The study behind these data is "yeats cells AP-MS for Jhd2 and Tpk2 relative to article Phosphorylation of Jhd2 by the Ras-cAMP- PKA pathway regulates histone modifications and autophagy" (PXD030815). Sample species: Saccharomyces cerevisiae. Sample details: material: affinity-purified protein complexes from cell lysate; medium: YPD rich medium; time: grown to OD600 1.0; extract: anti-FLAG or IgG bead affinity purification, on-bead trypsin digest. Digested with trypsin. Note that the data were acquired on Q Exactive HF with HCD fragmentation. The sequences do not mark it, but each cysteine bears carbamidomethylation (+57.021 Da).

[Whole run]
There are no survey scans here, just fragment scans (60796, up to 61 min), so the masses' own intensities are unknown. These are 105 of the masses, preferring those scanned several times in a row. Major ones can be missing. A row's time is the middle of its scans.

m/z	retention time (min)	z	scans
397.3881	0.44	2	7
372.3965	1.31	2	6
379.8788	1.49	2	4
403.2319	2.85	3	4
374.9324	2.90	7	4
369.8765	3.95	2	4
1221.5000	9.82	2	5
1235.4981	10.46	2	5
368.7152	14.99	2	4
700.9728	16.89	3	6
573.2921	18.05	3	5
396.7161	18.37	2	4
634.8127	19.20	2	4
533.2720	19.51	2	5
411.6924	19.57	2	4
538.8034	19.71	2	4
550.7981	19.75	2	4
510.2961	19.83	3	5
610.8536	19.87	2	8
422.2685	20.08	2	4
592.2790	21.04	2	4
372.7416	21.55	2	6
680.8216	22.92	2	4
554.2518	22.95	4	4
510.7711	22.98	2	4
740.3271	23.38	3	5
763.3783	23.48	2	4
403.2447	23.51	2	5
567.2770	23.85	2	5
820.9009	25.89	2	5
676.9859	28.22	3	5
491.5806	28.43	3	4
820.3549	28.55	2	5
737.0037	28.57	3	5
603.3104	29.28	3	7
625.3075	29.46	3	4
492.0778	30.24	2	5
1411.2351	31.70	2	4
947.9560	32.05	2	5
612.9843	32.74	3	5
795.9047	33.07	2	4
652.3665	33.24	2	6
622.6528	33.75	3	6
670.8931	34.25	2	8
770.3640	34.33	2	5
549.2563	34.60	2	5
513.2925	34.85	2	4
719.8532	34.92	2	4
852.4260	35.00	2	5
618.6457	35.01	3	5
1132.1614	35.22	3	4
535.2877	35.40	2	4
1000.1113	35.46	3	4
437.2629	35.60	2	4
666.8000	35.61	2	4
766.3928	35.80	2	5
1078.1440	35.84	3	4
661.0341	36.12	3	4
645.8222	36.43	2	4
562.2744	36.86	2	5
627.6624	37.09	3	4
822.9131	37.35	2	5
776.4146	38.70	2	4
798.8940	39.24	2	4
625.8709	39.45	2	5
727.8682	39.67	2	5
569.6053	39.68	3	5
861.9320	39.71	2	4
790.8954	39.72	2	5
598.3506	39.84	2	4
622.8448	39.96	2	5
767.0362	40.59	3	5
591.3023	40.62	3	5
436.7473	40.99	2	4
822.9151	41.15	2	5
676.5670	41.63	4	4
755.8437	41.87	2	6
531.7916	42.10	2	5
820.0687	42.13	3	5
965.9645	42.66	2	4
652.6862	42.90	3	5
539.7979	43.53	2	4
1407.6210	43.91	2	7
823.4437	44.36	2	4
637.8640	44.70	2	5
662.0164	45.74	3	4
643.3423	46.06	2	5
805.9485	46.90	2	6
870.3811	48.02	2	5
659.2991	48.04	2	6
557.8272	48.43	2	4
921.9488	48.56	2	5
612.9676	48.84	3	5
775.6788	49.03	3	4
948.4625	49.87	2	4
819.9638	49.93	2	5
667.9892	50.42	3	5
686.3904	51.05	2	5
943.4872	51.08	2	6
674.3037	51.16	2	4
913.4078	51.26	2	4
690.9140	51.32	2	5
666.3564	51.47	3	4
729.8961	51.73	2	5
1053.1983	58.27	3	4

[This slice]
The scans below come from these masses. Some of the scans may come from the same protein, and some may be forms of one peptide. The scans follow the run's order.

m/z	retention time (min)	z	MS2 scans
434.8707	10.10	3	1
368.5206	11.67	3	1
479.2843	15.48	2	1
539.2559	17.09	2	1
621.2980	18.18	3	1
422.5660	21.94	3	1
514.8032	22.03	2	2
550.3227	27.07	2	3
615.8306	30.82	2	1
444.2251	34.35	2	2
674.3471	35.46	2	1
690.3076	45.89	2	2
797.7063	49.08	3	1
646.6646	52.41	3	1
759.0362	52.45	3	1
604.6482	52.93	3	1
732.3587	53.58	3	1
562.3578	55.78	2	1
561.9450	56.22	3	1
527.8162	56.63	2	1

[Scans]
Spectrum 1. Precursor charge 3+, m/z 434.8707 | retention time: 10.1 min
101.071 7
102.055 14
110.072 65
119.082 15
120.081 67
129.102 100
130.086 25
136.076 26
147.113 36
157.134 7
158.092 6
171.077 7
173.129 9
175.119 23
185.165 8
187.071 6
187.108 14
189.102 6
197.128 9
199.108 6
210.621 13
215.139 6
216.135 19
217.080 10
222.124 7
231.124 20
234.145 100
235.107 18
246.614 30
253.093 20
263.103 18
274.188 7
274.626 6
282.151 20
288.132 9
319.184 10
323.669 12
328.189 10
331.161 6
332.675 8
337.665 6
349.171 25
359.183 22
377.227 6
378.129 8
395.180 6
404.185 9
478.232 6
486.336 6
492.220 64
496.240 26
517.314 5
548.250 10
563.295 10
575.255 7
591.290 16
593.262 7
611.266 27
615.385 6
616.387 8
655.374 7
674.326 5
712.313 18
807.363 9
Best match: (-17.03)-QKHDVTDFDSK
ID confidence: very high, 99%
Fragment matches: 101.071 Imm-Q | 110.072 Imm-H | 120.081 Imm-F | 129.102 y1-H2O | 130.086 y1-NH3 | 147.113 y1 | 189.102 b3++ | 216.135 y2-H2O | 217.080 internal TD | 222.124 b2-H2O | 234.145 y2 | 235.107 internal DF-CO | 246.614 b4++ | 253.093 internal HD | 263.103 internal DF | 331.161 y3-H2O | 337.665 b6-H2O++ | 349.171 y3 | 359.183 b3-H2O | 378.129 internal DFD | 395.180 b7-H2O++ | 404.185 b7++ | 478.232 y4-H2O | 492.220 b4 | 496.240 y4 | 563.295 a5 | 591.290 b5 | 593.262 y5-H2O | 611.266 y5 | 674.326 b6-H2O | 712.313 y6 | 807.363 b7

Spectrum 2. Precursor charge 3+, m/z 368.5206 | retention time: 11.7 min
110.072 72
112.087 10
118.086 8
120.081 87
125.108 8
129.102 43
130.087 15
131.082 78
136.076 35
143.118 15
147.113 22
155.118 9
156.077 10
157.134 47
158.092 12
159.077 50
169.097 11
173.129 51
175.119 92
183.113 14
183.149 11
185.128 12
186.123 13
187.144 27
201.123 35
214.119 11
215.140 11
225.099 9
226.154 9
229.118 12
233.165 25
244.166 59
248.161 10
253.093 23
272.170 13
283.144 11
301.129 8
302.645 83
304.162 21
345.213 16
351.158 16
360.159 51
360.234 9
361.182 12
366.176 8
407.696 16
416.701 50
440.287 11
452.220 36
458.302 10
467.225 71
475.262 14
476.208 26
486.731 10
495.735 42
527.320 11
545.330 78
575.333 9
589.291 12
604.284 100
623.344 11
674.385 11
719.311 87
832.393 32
Best match: LSALDHYER
ID confidence: very high, 99%
Fragment matches: 110.072 Imm-H | 112.087 Imm-R-NH3 | 131.082 internal SA-CO | 136.076 Imm-Y | 157.134 internal AL-CO | 158.092 y1-NH3 | 159.077 internal SA | 173.129 a2 | 175.119 y1 | 183.113 b2-H2O | 185.128 internal AL | 201.123 b2 | 225.099 internal DH-CO | 229.118 internal LD | 244.166 a3 | 253.093 internal DH | 301.129 internal HY | 302.645 y4++ | 304.162 y2 | 360.159 y5++ | 366.176 internal LDH | 407.696 y6-H2O++ | 416.701 y6++ | 452.220 y7++ | 467.225 y3 | 486.731 y8-H2O++ | 495.735 y8++ | 604.284 y4 | 719.311 y5 | 832.393 y6

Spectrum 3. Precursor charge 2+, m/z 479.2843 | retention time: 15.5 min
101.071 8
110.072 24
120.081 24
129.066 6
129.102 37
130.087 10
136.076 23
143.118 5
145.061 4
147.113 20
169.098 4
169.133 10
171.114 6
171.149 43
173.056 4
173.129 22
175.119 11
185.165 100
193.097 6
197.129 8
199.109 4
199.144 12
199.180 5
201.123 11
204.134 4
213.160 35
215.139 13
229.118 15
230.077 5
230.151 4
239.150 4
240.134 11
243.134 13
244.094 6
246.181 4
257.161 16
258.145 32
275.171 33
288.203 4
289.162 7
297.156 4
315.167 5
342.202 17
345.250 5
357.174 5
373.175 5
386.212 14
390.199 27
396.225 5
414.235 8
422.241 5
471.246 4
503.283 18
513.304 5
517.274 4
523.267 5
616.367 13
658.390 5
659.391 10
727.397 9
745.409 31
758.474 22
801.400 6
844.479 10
Best match: IVEIIDQK
ID confidence: very high, 99%
Fragment matches: 101.071 Imm-Q | 129.102 y1-H2O | 130.087 y1-NH3 | 147.113 y1 | 185.165 a2 | 201.123 internal VE-CO | 213.160 b2 | 215.139 internal EI-CO | 229.118 internal VE | 243.134 internal EI | 244.094 internal DQ | 257.161 y2-H2O | 258.145 y2-NH3 | 275.171 y2 | 342.202 b3 | 373.175 y3-NH3 | 390.199 y3 | 471.246 internal EIID | 503.283 y4 | 616.367 y5 | 727.397 y6-H2O | 745.409 y6 | 844.479 y7

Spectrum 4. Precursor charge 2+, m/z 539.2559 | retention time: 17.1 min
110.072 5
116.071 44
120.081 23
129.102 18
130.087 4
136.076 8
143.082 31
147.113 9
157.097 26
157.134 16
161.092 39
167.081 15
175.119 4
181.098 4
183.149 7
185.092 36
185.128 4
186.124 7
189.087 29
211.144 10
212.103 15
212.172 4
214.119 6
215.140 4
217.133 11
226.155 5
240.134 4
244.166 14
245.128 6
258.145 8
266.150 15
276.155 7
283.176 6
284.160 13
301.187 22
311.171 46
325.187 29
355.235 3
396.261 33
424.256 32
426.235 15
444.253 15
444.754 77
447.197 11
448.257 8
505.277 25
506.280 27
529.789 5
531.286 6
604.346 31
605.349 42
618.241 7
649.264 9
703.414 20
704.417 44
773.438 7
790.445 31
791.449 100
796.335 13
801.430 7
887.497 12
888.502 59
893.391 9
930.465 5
Best match: ALPFEEDEK
ID confidence: moderate, 75%
Fragment matches: 120.081 Imm-F | 129.102 y1-H2O | 130.087 y1-NH3 | 147.113 y1 | 157.134 a2 | 185.128 b2 | 258.145 y2-H2O | 276.155 y2 | 447.197 y7++ | 649.264 y5 | 796.335 y6 | 893.391 y7

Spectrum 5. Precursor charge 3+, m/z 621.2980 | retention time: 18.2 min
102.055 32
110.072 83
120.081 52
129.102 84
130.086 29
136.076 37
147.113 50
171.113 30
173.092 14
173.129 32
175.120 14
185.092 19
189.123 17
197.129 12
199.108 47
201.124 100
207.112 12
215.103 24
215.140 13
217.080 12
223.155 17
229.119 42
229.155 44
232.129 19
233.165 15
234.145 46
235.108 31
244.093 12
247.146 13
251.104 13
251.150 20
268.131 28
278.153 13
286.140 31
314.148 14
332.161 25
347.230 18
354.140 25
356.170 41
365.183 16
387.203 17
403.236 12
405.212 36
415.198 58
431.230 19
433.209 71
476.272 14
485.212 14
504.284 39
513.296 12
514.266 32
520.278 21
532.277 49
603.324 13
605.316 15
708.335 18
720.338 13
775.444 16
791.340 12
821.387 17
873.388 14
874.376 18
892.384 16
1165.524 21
Best match: VEAFHINETTDEEISK
ID confidence: very high, 99%
Fragment matches: 102.055 Imm-E | 110.072 Imm-H | 120.081 Imm-F | 129.102 y1-H2O | 130.086 y1-NH3 | 147.113 y1 | 201.124 a2 | 229.119 b2 | 234.145 y2 | 347.230 y3 | 356.170 internal AFH | 476.272 y4 | 485.212 internal EAFH | 605.316 y5 | 708.335 y12++ | 720.338 y6 | 821.387 y7 | 1165.524 y10

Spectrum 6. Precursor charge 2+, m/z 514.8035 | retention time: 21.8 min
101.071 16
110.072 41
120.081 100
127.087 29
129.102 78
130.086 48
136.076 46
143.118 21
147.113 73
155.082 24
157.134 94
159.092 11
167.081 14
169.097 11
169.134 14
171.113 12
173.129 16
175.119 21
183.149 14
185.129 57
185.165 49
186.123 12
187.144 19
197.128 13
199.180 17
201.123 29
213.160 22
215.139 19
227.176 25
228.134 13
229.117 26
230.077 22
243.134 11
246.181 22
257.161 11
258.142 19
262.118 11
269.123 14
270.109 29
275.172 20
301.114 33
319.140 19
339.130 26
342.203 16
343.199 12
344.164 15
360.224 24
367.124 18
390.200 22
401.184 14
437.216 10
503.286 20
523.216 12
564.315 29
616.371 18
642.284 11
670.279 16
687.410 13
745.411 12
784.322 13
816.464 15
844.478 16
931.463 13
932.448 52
Against scan 3, the neutral mass is about 71.04 Da heavier. Recurring here: scan 3's y1, y2, y3, y4, y5, y6 and y7.
Best match: AIVEIIDQK
ID confidence: very high, 99%
Fragment matches: 101.071 Imm-Q | 129.102 y1-H2O | 130.086 y1-NH3 | 147.113 y1 | 157.134 a2 | 185.129 b2 | 257.161 y2-H2O | 258.142 y2-NH3 | 275.172 y2 | 342.203 internal IVE | 390.200 y3 | 503.286 y4 | 616.371 y5 | 745.411 y6 | 844.478 y7

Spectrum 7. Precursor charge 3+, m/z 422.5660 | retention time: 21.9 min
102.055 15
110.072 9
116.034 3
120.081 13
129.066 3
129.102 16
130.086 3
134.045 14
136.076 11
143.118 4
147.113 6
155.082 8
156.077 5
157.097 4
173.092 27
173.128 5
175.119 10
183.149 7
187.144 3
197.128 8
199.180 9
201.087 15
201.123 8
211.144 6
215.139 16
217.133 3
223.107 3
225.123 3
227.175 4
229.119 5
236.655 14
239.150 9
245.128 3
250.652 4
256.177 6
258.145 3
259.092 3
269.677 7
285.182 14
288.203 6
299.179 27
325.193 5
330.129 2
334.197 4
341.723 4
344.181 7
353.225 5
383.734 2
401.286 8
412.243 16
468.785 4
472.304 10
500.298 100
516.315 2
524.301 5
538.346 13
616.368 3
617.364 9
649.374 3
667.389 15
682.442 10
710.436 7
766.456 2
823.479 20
Best match: AEEIGVEHLLR
ID confidence: very high, 99%
Fragment matches: 102.055 Imm-E | 110.072 Imm-H | 173.092 a2 | 175.119 y1 | 201.087 b2 | 269.677 y4++ | 288.203 y2 | 325.193 y5-H2O++ | 330.129 b3 | 334.197 y5++ | 383.734 y6++ | 401.286 y3 | 412.243 y7++ | 468.785 y8++ | 524.301 y9-H2O++ | 538.346 y4 | 649.374 y5-H2O | 667.389 y5 | 766.456 y6 | 823.479 y7

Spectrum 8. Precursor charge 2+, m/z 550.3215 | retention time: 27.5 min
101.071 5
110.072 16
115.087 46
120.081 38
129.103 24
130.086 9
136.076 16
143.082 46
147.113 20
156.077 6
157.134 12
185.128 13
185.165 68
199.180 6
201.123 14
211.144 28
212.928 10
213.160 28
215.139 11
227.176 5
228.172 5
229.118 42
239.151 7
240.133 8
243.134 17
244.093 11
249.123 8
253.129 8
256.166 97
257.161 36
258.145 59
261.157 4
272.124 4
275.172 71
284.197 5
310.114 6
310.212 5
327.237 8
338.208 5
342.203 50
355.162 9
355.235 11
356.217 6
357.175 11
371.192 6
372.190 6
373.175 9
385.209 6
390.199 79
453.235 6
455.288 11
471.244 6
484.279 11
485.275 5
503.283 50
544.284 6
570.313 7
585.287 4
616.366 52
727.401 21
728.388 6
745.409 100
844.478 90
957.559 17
Against scan 6, the neutral mass is about 71.04 Da heavier. The peaks in common include scan 6's y1, y2, y3, y4, y5, y6 and y7. Shifted by that mass: that scan's b2 to 256.166 (b3 here).
Best match: AAIVEIIDQK
ID confidence: very high, 99%
Fragment matches: 101.071 Imm-Q | 115.087 a2 | 129.103 y1-H2O | 130.086 y1-NH3 | 143.082 b2 | 147.113 y1 | 157.134 internal AI-CO | 185.128 internal AI | 185.165 internal IV-CO | 199.180 internal II-CO | 201.123 internal VE-CO | 213.160 internal IV | 215.139 internal EI-CO | 227.176 internal II | 228.172 a3 | 229.118 internal VE | 243.134 internal EI | 244.093 internal DQ | 256.166 b3 | 257.161 y2-H2O | 258.145 y2-NH3 | 275.172 y2 | 284.197 internal AIV | 327.237 a4 | 338.208 internal EII-H2O | 342.203 internal IVE | 355.235 b4 | 356.217 internal EII | 357.175 internal IDQ | 372.190 y3-H2O | 373.175 y3-NH3 | 390.199 y3 | 455.288 internal IVEI | 471.244 internal EIID | 484.279 b5 | 485.275 y4-H2O | 503.283 y4 | 616.366 y5 | 727.401 y6-H2O | 728.388 y6-NH3 | 745.409 y6 | 844.478 y7 | 957.559 y8

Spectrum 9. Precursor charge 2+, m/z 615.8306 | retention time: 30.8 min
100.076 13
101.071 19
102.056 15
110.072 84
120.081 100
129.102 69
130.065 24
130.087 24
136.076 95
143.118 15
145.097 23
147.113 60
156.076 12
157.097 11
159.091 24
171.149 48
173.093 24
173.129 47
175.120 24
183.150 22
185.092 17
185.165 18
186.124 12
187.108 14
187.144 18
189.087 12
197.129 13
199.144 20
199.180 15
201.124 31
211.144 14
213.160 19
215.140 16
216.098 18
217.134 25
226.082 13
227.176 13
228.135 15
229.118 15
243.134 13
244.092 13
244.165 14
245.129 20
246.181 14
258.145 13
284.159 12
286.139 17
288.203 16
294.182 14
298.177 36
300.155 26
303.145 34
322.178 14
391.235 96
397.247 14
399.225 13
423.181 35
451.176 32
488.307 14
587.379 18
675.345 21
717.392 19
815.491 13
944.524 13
Best match: ATNEDLVELVK
ID confidence: high, 90%
Fragment matches: 102.056 Imm-E | 129.102 y1-H2O | 130.087 y1-NH3 | 145.097 a2 | 147.113 y1 | 173.093 b2 | 246.181 y2 | 488.307 y4 | 587.379 y5 | 815.491 y7 | 944.524 y8

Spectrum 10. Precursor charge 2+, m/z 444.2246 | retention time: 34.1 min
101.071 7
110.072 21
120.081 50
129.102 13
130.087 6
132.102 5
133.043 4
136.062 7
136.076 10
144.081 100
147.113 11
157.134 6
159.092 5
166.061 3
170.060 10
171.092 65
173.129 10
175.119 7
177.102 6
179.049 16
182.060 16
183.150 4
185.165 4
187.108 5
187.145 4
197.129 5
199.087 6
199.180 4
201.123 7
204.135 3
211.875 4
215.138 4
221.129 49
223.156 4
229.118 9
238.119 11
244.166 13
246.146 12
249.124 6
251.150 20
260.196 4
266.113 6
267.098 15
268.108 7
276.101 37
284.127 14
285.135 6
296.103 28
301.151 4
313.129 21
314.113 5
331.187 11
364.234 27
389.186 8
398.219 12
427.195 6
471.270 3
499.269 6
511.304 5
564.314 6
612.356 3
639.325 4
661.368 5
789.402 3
Best match: TFLHLPC
ID confidence: low, 40%
Fragment matches: 110.072 Imm-H | 120.081 Imm-F | 133.043 Imm-C(cam) | 179.049 y1 | 221.129 a2 | 249.124 b2 | 276.101 y2 | 364.234 internal LHL | 389.186 y3 | 398.219 internal FLH | 471.270 a4 | 499.269 b4 | 511.304 internal FLHL | 612.356 b5 | 639.325 y5

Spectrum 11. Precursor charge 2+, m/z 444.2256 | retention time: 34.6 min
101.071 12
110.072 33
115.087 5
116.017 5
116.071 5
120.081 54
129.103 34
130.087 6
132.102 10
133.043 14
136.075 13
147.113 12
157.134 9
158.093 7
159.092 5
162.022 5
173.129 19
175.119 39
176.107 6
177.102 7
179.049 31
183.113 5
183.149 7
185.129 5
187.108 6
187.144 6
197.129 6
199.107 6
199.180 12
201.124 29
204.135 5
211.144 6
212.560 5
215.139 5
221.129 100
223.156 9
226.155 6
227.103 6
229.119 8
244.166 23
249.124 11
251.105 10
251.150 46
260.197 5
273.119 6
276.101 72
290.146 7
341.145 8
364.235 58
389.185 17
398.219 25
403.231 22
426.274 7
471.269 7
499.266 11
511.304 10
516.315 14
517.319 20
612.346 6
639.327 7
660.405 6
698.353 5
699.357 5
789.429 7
Best match: TFLHLPC
ID confidence: moderate, 80%
Fragment matches: 110.072 Imm-H | 120.081 Imm-F | 133.043 Imm-C(cam) | 179.049 y1 | 221.129 a2 | 249.124 b2 | 276.101 y2 | 364.235 internal LHL | 389.185 y3 | 398.219 internal FLH | 471.269 a4 | 499.266 b4 | 511.304 internal FLHL | 612.346 b5 | 639.327 y5

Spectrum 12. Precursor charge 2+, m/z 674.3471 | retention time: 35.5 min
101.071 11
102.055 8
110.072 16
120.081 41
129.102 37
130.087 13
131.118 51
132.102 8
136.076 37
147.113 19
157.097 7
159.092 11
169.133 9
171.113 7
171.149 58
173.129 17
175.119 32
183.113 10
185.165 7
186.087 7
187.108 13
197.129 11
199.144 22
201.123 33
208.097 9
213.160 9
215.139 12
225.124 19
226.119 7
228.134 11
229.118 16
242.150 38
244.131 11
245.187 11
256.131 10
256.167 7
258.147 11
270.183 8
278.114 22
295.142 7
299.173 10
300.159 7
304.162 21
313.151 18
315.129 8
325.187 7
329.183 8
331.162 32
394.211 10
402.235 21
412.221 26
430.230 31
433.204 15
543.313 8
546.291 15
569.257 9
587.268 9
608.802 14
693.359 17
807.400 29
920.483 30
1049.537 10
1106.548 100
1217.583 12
Best match: LQGELNFIEER
ID confidence: very high, 99%
Fragment matches: 101.071 Imm-Q | 102.055 Imm-E | 120.081 Imm-F | 175.119 y1 | 225.124 b2-NH3 | 242.150 b2 | 299.173 b3 | 304.162 y2 | 315.129 internal QGE | 433.204 y3 | 546.291 y4 | 608.802 y10-H2O++ | 693.359 y5 | 807.400 y6 | 920.483 y7 | 1049.537 y8 | 1106.548 y9 | 1217.583 y10-NH3

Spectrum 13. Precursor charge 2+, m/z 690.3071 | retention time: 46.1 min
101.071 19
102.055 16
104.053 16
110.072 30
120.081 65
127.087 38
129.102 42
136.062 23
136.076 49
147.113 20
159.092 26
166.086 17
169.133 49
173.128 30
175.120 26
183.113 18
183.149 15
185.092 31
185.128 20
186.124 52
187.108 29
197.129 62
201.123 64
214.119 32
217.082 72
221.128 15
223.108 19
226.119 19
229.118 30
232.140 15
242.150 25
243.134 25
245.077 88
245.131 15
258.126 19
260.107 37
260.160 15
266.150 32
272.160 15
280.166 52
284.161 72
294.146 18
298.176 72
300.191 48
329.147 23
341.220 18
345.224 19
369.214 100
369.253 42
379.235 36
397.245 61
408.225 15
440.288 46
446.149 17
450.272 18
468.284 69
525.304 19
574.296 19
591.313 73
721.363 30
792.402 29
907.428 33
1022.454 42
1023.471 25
Best match: DELDDAFNDVAR
ID confidence: very high, 99%
Fragment matches: 102.055 Imm-E | 120.081 Imm-F | 175.120 y1 | 217.082 a2 | 245.077 b2 | 345.224 y3 | 574.296 y5 | 721.363 y6 | 792.402 y7 | 907.428 y8 | 1022.454 y9

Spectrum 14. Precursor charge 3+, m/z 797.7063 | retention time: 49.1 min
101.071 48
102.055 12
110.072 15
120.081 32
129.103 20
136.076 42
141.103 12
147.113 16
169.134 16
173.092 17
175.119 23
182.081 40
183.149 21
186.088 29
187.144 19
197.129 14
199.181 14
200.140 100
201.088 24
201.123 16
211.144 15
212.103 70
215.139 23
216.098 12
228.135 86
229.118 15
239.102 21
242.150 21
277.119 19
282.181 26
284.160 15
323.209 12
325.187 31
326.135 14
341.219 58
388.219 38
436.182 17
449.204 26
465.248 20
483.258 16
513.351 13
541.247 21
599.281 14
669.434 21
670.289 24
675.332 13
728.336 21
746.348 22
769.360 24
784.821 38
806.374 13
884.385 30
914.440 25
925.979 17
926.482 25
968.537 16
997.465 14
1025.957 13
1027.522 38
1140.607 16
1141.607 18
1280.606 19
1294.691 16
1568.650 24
Best match: NLLPNLGTPDDDEIDVENHDR
ID confidence: high, 90%
Fragment matches: 102.055 Imm-E | 110.072 Imm-H | 175.119 y1 | 200.140 a2 | 228.135 b2 | 323.209 b3-H2O | 325.187 internal LPN | 341.219 b3 | 483.258 internal PNLGT | 541.247 y4 | 670.289 y5 | 769.360 y6 | 784.821 y13++ | 884.385 y7 | 997.465 y8 | 1025.957 y18++ | 1568.650 y13

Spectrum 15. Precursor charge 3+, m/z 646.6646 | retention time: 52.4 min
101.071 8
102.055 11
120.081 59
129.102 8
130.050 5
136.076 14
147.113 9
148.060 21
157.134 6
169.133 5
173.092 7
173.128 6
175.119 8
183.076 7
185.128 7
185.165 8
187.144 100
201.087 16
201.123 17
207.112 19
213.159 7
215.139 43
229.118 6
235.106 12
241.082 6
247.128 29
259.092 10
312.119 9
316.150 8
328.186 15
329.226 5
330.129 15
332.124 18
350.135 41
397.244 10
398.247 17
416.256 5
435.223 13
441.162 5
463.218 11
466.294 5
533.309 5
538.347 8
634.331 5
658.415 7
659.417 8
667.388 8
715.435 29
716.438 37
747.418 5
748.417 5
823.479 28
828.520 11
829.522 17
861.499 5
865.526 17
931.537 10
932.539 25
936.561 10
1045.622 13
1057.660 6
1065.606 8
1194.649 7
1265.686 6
Relative to scan 7, the neutral mass is about 672.30 Da heavier. Recurring here: that scan's y1, y4, y5 and y7.
Best match: TIEAEEAEEIGVEHLLR
ID confidence: very high, 99%
Fragment matches: 102.055 Imm-E | 175.119 y1 | 187.144 a2 | 215.139 b2 | 312.119 internal EAE-H2O | 330.129 internal EAE | 533.309 y9++ | 538.347 y4 | 667.388 y5 | 823.479 y7 | 936.561 y8 | 1065.606 y9 | 1194.649 y10 | 1265.686 y11

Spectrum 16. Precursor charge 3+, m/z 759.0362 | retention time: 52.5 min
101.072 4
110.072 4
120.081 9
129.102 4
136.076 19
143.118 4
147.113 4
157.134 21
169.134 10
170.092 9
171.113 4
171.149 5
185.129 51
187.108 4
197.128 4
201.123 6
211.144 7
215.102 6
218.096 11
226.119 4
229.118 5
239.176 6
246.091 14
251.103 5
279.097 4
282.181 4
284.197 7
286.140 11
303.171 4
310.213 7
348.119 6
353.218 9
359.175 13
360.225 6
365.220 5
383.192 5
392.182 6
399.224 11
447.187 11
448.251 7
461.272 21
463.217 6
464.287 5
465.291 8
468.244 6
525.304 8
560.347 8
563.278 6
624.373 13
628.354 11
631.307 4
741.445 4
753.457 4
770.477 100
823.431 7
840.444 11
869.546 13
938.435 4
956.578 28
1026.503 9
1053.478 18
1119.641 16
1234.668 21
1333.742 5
Best match: none found
Several fragments fit a peptide of similar m/z: LAVDYSVPLVTNVK, 2+, precursor 759.43. Ions: 147.113 y1 | 185.129 b2 | 284.197 b3 | 360.225 y3 | 399.224 b4 | 461.272 y4 | 770.477 y7 | 869.546 y8 | 956.578 y9 | 1119.641 y10 | 1234.668 y11 | 1333.742 y12

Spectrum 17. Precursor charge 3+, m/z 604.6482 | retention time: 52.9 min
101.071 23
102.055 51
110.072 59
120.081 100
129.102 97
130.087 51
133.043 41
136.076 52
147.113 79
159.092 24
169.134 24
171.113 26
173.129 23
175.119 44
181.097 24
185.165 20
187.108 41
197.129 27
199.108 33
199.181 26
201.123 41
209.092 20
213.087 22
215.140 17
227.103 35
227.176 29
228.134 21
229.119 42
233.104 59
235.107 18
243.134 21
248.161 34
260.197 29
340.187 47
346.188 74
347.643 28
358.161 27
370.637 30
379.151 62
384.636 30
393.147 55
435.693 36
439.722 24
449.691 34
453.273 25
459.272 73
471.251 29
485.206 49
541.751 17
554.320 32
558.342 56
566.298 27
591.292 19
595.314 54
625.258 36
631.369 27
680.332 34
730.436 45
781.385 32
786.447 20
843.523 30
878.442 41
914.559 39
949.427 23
Best match: KEDDHCLAIVEELIK
ID confidence: high, 90%
Fragment matches: 102.055 Imm-E | 110.072 Imm-H | 129.102 y1-H2O | 130.087 y1-NH3 | 133.043 Imm-C(cam) | 147.113 y1 | 260.197 y2 | 358.161 internal VEE | 384.636 b6-NH3++ | 393.147 b6++ | 449.691 b7++ | 485.206 b8++ | 541.751 b9++ | 591.292 b10++ | 625.258 b5 | 631.369 y5 | 730.436 y6 | 843.523 y7 | 914.559 y8

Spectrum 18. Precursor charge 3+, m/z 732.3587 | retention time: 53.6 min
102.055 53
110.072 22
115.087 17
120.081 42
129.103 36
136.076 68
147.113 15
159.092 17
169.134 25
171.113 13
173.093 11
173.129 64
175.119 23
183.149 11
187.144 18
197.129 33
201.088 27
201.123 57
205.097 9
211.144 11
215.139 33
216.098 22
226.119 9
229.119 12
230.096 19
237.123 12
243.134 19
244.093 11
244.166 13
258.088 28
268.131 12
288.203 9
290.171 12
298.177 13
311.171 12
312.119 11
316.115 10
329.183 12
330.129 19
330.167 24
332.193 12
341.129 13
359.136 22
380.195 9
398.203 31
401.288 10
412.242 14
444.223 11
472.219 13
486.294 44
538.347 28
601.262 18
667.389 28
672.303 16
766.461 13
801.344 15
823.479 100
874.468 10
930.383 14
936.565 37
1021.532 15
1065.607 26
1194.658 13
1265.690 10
Compared with scan 15, the neutral mass is about 257.08 Da heavier. Shared peaks include that scan's y1, y4, y5, y7, y8, y9, y10 and y11. Moved by the same mass: that scan's b2 to 472.219 (b4 here).
Best match: PCTIEAEEAEEIGVEHLLR
ID confidence: very high, 99%
Fragment matches: 102.055 Imm-E | 110.072 Imm-H | 175.119 y1 | 230.096 a2 | 258.088 b2 | 288.203 y2 | 312.119 internal EAE-H2O | 330.129 internal EAE | 341.129 b3-H2O | 359.136 b3 | 380.195 internal EHL | 401.288 y3 | 412.242 y7++ | 472.219 b4 | 538.347 y4 | 601.262 b5 | 667.389 y5 | 672.303 b6 | 766.461 y6 | 801.344 b7 | 823.479 y7 | 930.383 b8 | 936.565 y8 | 1065.607 y9 | 1194.658 y10 | 1265.690 y11

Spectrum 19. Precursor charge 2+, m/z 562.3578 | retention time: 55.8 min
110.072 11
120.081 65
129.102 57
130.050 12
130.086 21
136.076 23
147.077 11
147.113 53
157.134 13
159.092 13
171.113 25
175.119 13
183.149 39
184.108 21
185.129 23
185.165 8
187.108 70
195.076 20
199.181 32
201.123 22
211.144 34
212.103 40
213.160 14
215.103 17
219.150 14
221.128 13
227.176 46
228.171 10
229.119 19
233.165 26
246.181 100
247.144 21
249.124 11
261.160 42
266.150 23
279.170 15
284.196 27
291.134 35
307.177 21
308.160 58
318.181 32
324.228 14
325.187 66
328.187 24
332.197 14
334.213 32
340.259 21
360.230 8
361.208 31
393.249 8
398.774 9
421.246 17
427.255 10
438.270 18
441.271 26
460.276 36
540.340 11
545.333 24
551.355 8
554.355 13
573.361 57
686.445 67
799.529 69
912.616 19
Best match: NPLLLIVDVK
ID confidence: very high, 99%
Fragment matches: 129.102 y1-H2O | 130.086 y1-NH3 | 147.113 y1 | 183.149 internal PL-CO | 184.108 a2 | 185.165 internal IV-CO | 187.108 internal VD-CO | 195.076 b2-NH3 | 199.181 internal LL-CO | 211.144 internal PL | 212.103 b2 | 213.160 internal IV | 215.103 internal VD | 227.176 internal LL | 228.171 y2-H2O | 246.181 y2 | 307.177 b3-H2O | 308.160 b3-NH3 | 324.228 internal PLL | 325.187 b3 | 328.187 internal IVD | 340.259 internal LLL | 361.208 y3 | 421.246 b4-NH3 | 427.255 internal IVDV | 438.270 b4 | 441.271 internal LIVD | 460.276 y4 | 551.355 b5 | 573.361 y5 | 686.445 y6 | 799.529 y7 | 912.616 y8

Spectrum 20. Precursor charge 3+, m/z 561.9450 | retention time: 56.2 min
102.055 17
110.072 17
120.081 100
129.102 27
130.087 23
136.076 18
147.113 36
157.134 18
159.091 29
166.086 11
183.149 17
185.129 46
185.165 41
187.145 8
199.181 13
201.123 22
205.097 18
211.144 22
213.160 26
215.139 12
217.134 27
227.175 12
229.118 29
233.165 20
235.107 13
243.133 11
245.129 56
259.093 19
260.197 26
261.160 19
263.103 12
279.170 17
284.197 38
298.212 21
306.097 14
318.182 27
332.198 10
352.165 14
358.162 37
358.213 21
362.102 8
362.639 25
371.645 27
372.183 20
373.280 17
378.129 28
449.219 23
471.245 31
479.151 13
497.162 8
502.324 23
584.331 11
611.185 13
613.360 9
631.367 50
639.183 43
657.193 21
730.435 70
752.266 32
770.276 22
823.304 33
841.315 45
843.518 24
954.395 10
Relative to scan 17, the neutral mass is about 128.11 Da lighter. Recurring here: that scan's y1, y2, y5, y6 and y7.
Best match: EDDHCLAIVEELIK
ID confidence: very high, 99%
Fragment matches: 102.055 a1 | 110.072 Imm-H | 129.102 y1-H2O | 130.087 y1-NH3 | 147.113 y1 | 187.145 y3++ | 260.197 y2 | 284.197 internal AIV | 298.212 internal LAI | 358.162 internal VEE | 373.280 y3 | 471.245 internal IVEE | 479.151 b4-H2O | 497.162 b4 | 502.324 y4 | 613.360 y5-H2O | 631.367 y5 | 639.183 b5-H2O | 657.193 b5 | 730.435 y6 | 752.266 b6-H2O | 770.276 b6 | 823.304 b7-H2O | 841.315 b7 | 843.518 y7 | 954.395 b8

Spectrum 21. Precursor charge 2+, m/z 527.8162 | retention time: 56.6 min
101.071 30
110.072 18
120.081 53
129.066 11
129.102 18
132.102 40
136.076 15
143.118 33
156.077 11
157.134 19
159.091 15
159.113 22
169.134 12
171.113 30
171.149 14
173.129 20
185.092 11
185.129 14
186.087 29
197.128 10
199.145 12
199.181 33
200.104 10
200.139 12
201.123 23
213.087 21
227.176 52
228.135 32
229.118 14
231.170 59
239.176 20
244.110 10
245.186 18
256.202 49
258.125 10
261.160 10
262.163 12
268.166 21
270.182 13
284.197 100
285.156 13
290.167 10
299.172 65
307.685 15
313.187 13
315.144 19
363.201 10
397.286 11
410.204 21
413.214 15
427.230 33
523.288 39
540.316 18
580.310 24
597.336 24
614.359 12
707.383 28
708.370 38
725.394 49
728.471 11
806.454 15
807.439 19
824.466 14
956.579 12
Best match: QAINLGQVVL
ID confidence: very high, 99%
Fragment matches: 101.071 a1 | 132.102 y1 | 200.104 b2 | 231.170 y2 | 285.156 internal NLG | 299.172 internal AIN | 313.187 b3 | 410.204 b4-NH3 | 413.214 internal NLGQ | 427.230 b4 | 523.288 b5-NH3 | 540.316 b5 | 580.310 b6-NH3 | 597.336 b6 | 707.383 b7-H2O | 708.370 b7-NH3 | 725.394 b7 | 806.454 b8-H2O | 807.439 b8-NH3 | 824.466 b8

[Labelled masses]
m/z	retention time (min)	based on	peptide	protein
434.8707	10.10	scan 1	(-17.03)-QKHDVTDFDSK	MRP8
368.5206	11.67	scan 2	LSALDHYER	RPN8
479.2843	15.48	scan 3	IVEIIDQK	RPL14A (or a close relative)
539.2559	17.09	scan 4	ALPFEEDEK (uncertain)	RPN8, if the peptide is right
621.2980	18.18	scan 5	VEAFHINETTDEEISK	MRP8
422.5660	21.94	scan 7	AEEIGVEHLLR	RPN8
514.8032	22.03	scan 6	AIVEIIDQK	RPL14A (or a close relative)
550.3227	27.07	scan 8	AAIVEIIDQK	RPL14A (or a close relative)
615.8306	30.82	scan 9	ATNEDLVELVK	MRP8
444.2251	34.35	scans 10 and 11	TFLHLPC (uncertain)	RPN8, if the peptide is right
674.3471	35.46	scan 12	LQGELNFIEER	MRP8
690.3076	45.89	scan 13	DELDDAFNDVAR	MRP8
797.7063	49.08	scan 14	NLLPNLGTPDDDEIDVENHDR	RPN8
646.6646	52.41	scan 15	TIEAEEAEEIGVEHLLR	RPN8
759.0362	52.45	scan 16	unlabelled	-
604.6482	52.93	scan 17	KEDDHCLAIVEELIK	UGA1
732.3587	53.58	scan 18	PCTIEAEEAEEIGVEHLLR	RPN8
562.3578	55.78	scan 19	NPLLLIVDVK	RPN8
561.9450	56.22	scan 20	EDDHCLAIVEELIK	UGA1
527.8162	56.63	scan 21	QAINLGQVVL	RPL14A (or a close relative)

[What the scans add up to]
- Scans 1, 5, 9, 12 and 13: 5 peptides of Uncharacterized protein MRP8 (MRP8, P35719). These scans cover residues 41-51, 72-82, 84-94, 172-187 and 195-206 of its 219 residues.
- Scans 2, 7, 14, 15, 18 and 19: 6 peptides of 26S proteasome regulatory subunit RPN8 (RPN8, Q08723). These scans cover residues 16-24, 117-126, 158-176 and 234-254 of its 338 residues. Scans 4, 10 and 11 may belong here too.
- Scans 3, 6, 8 and 21: 4 peptides of Large ribosomal subunit protein eL14A (RPL14A, P36105). These scans cover residues 33-42 and 56-65 of its 138 residues. Each could also come from a close relative.
- Scans 17 and 20: 2 peptides of 4-aminobutyrate aminotransferase (UGA1, P17649). These scans cover residues 236-250 of its 471 residues.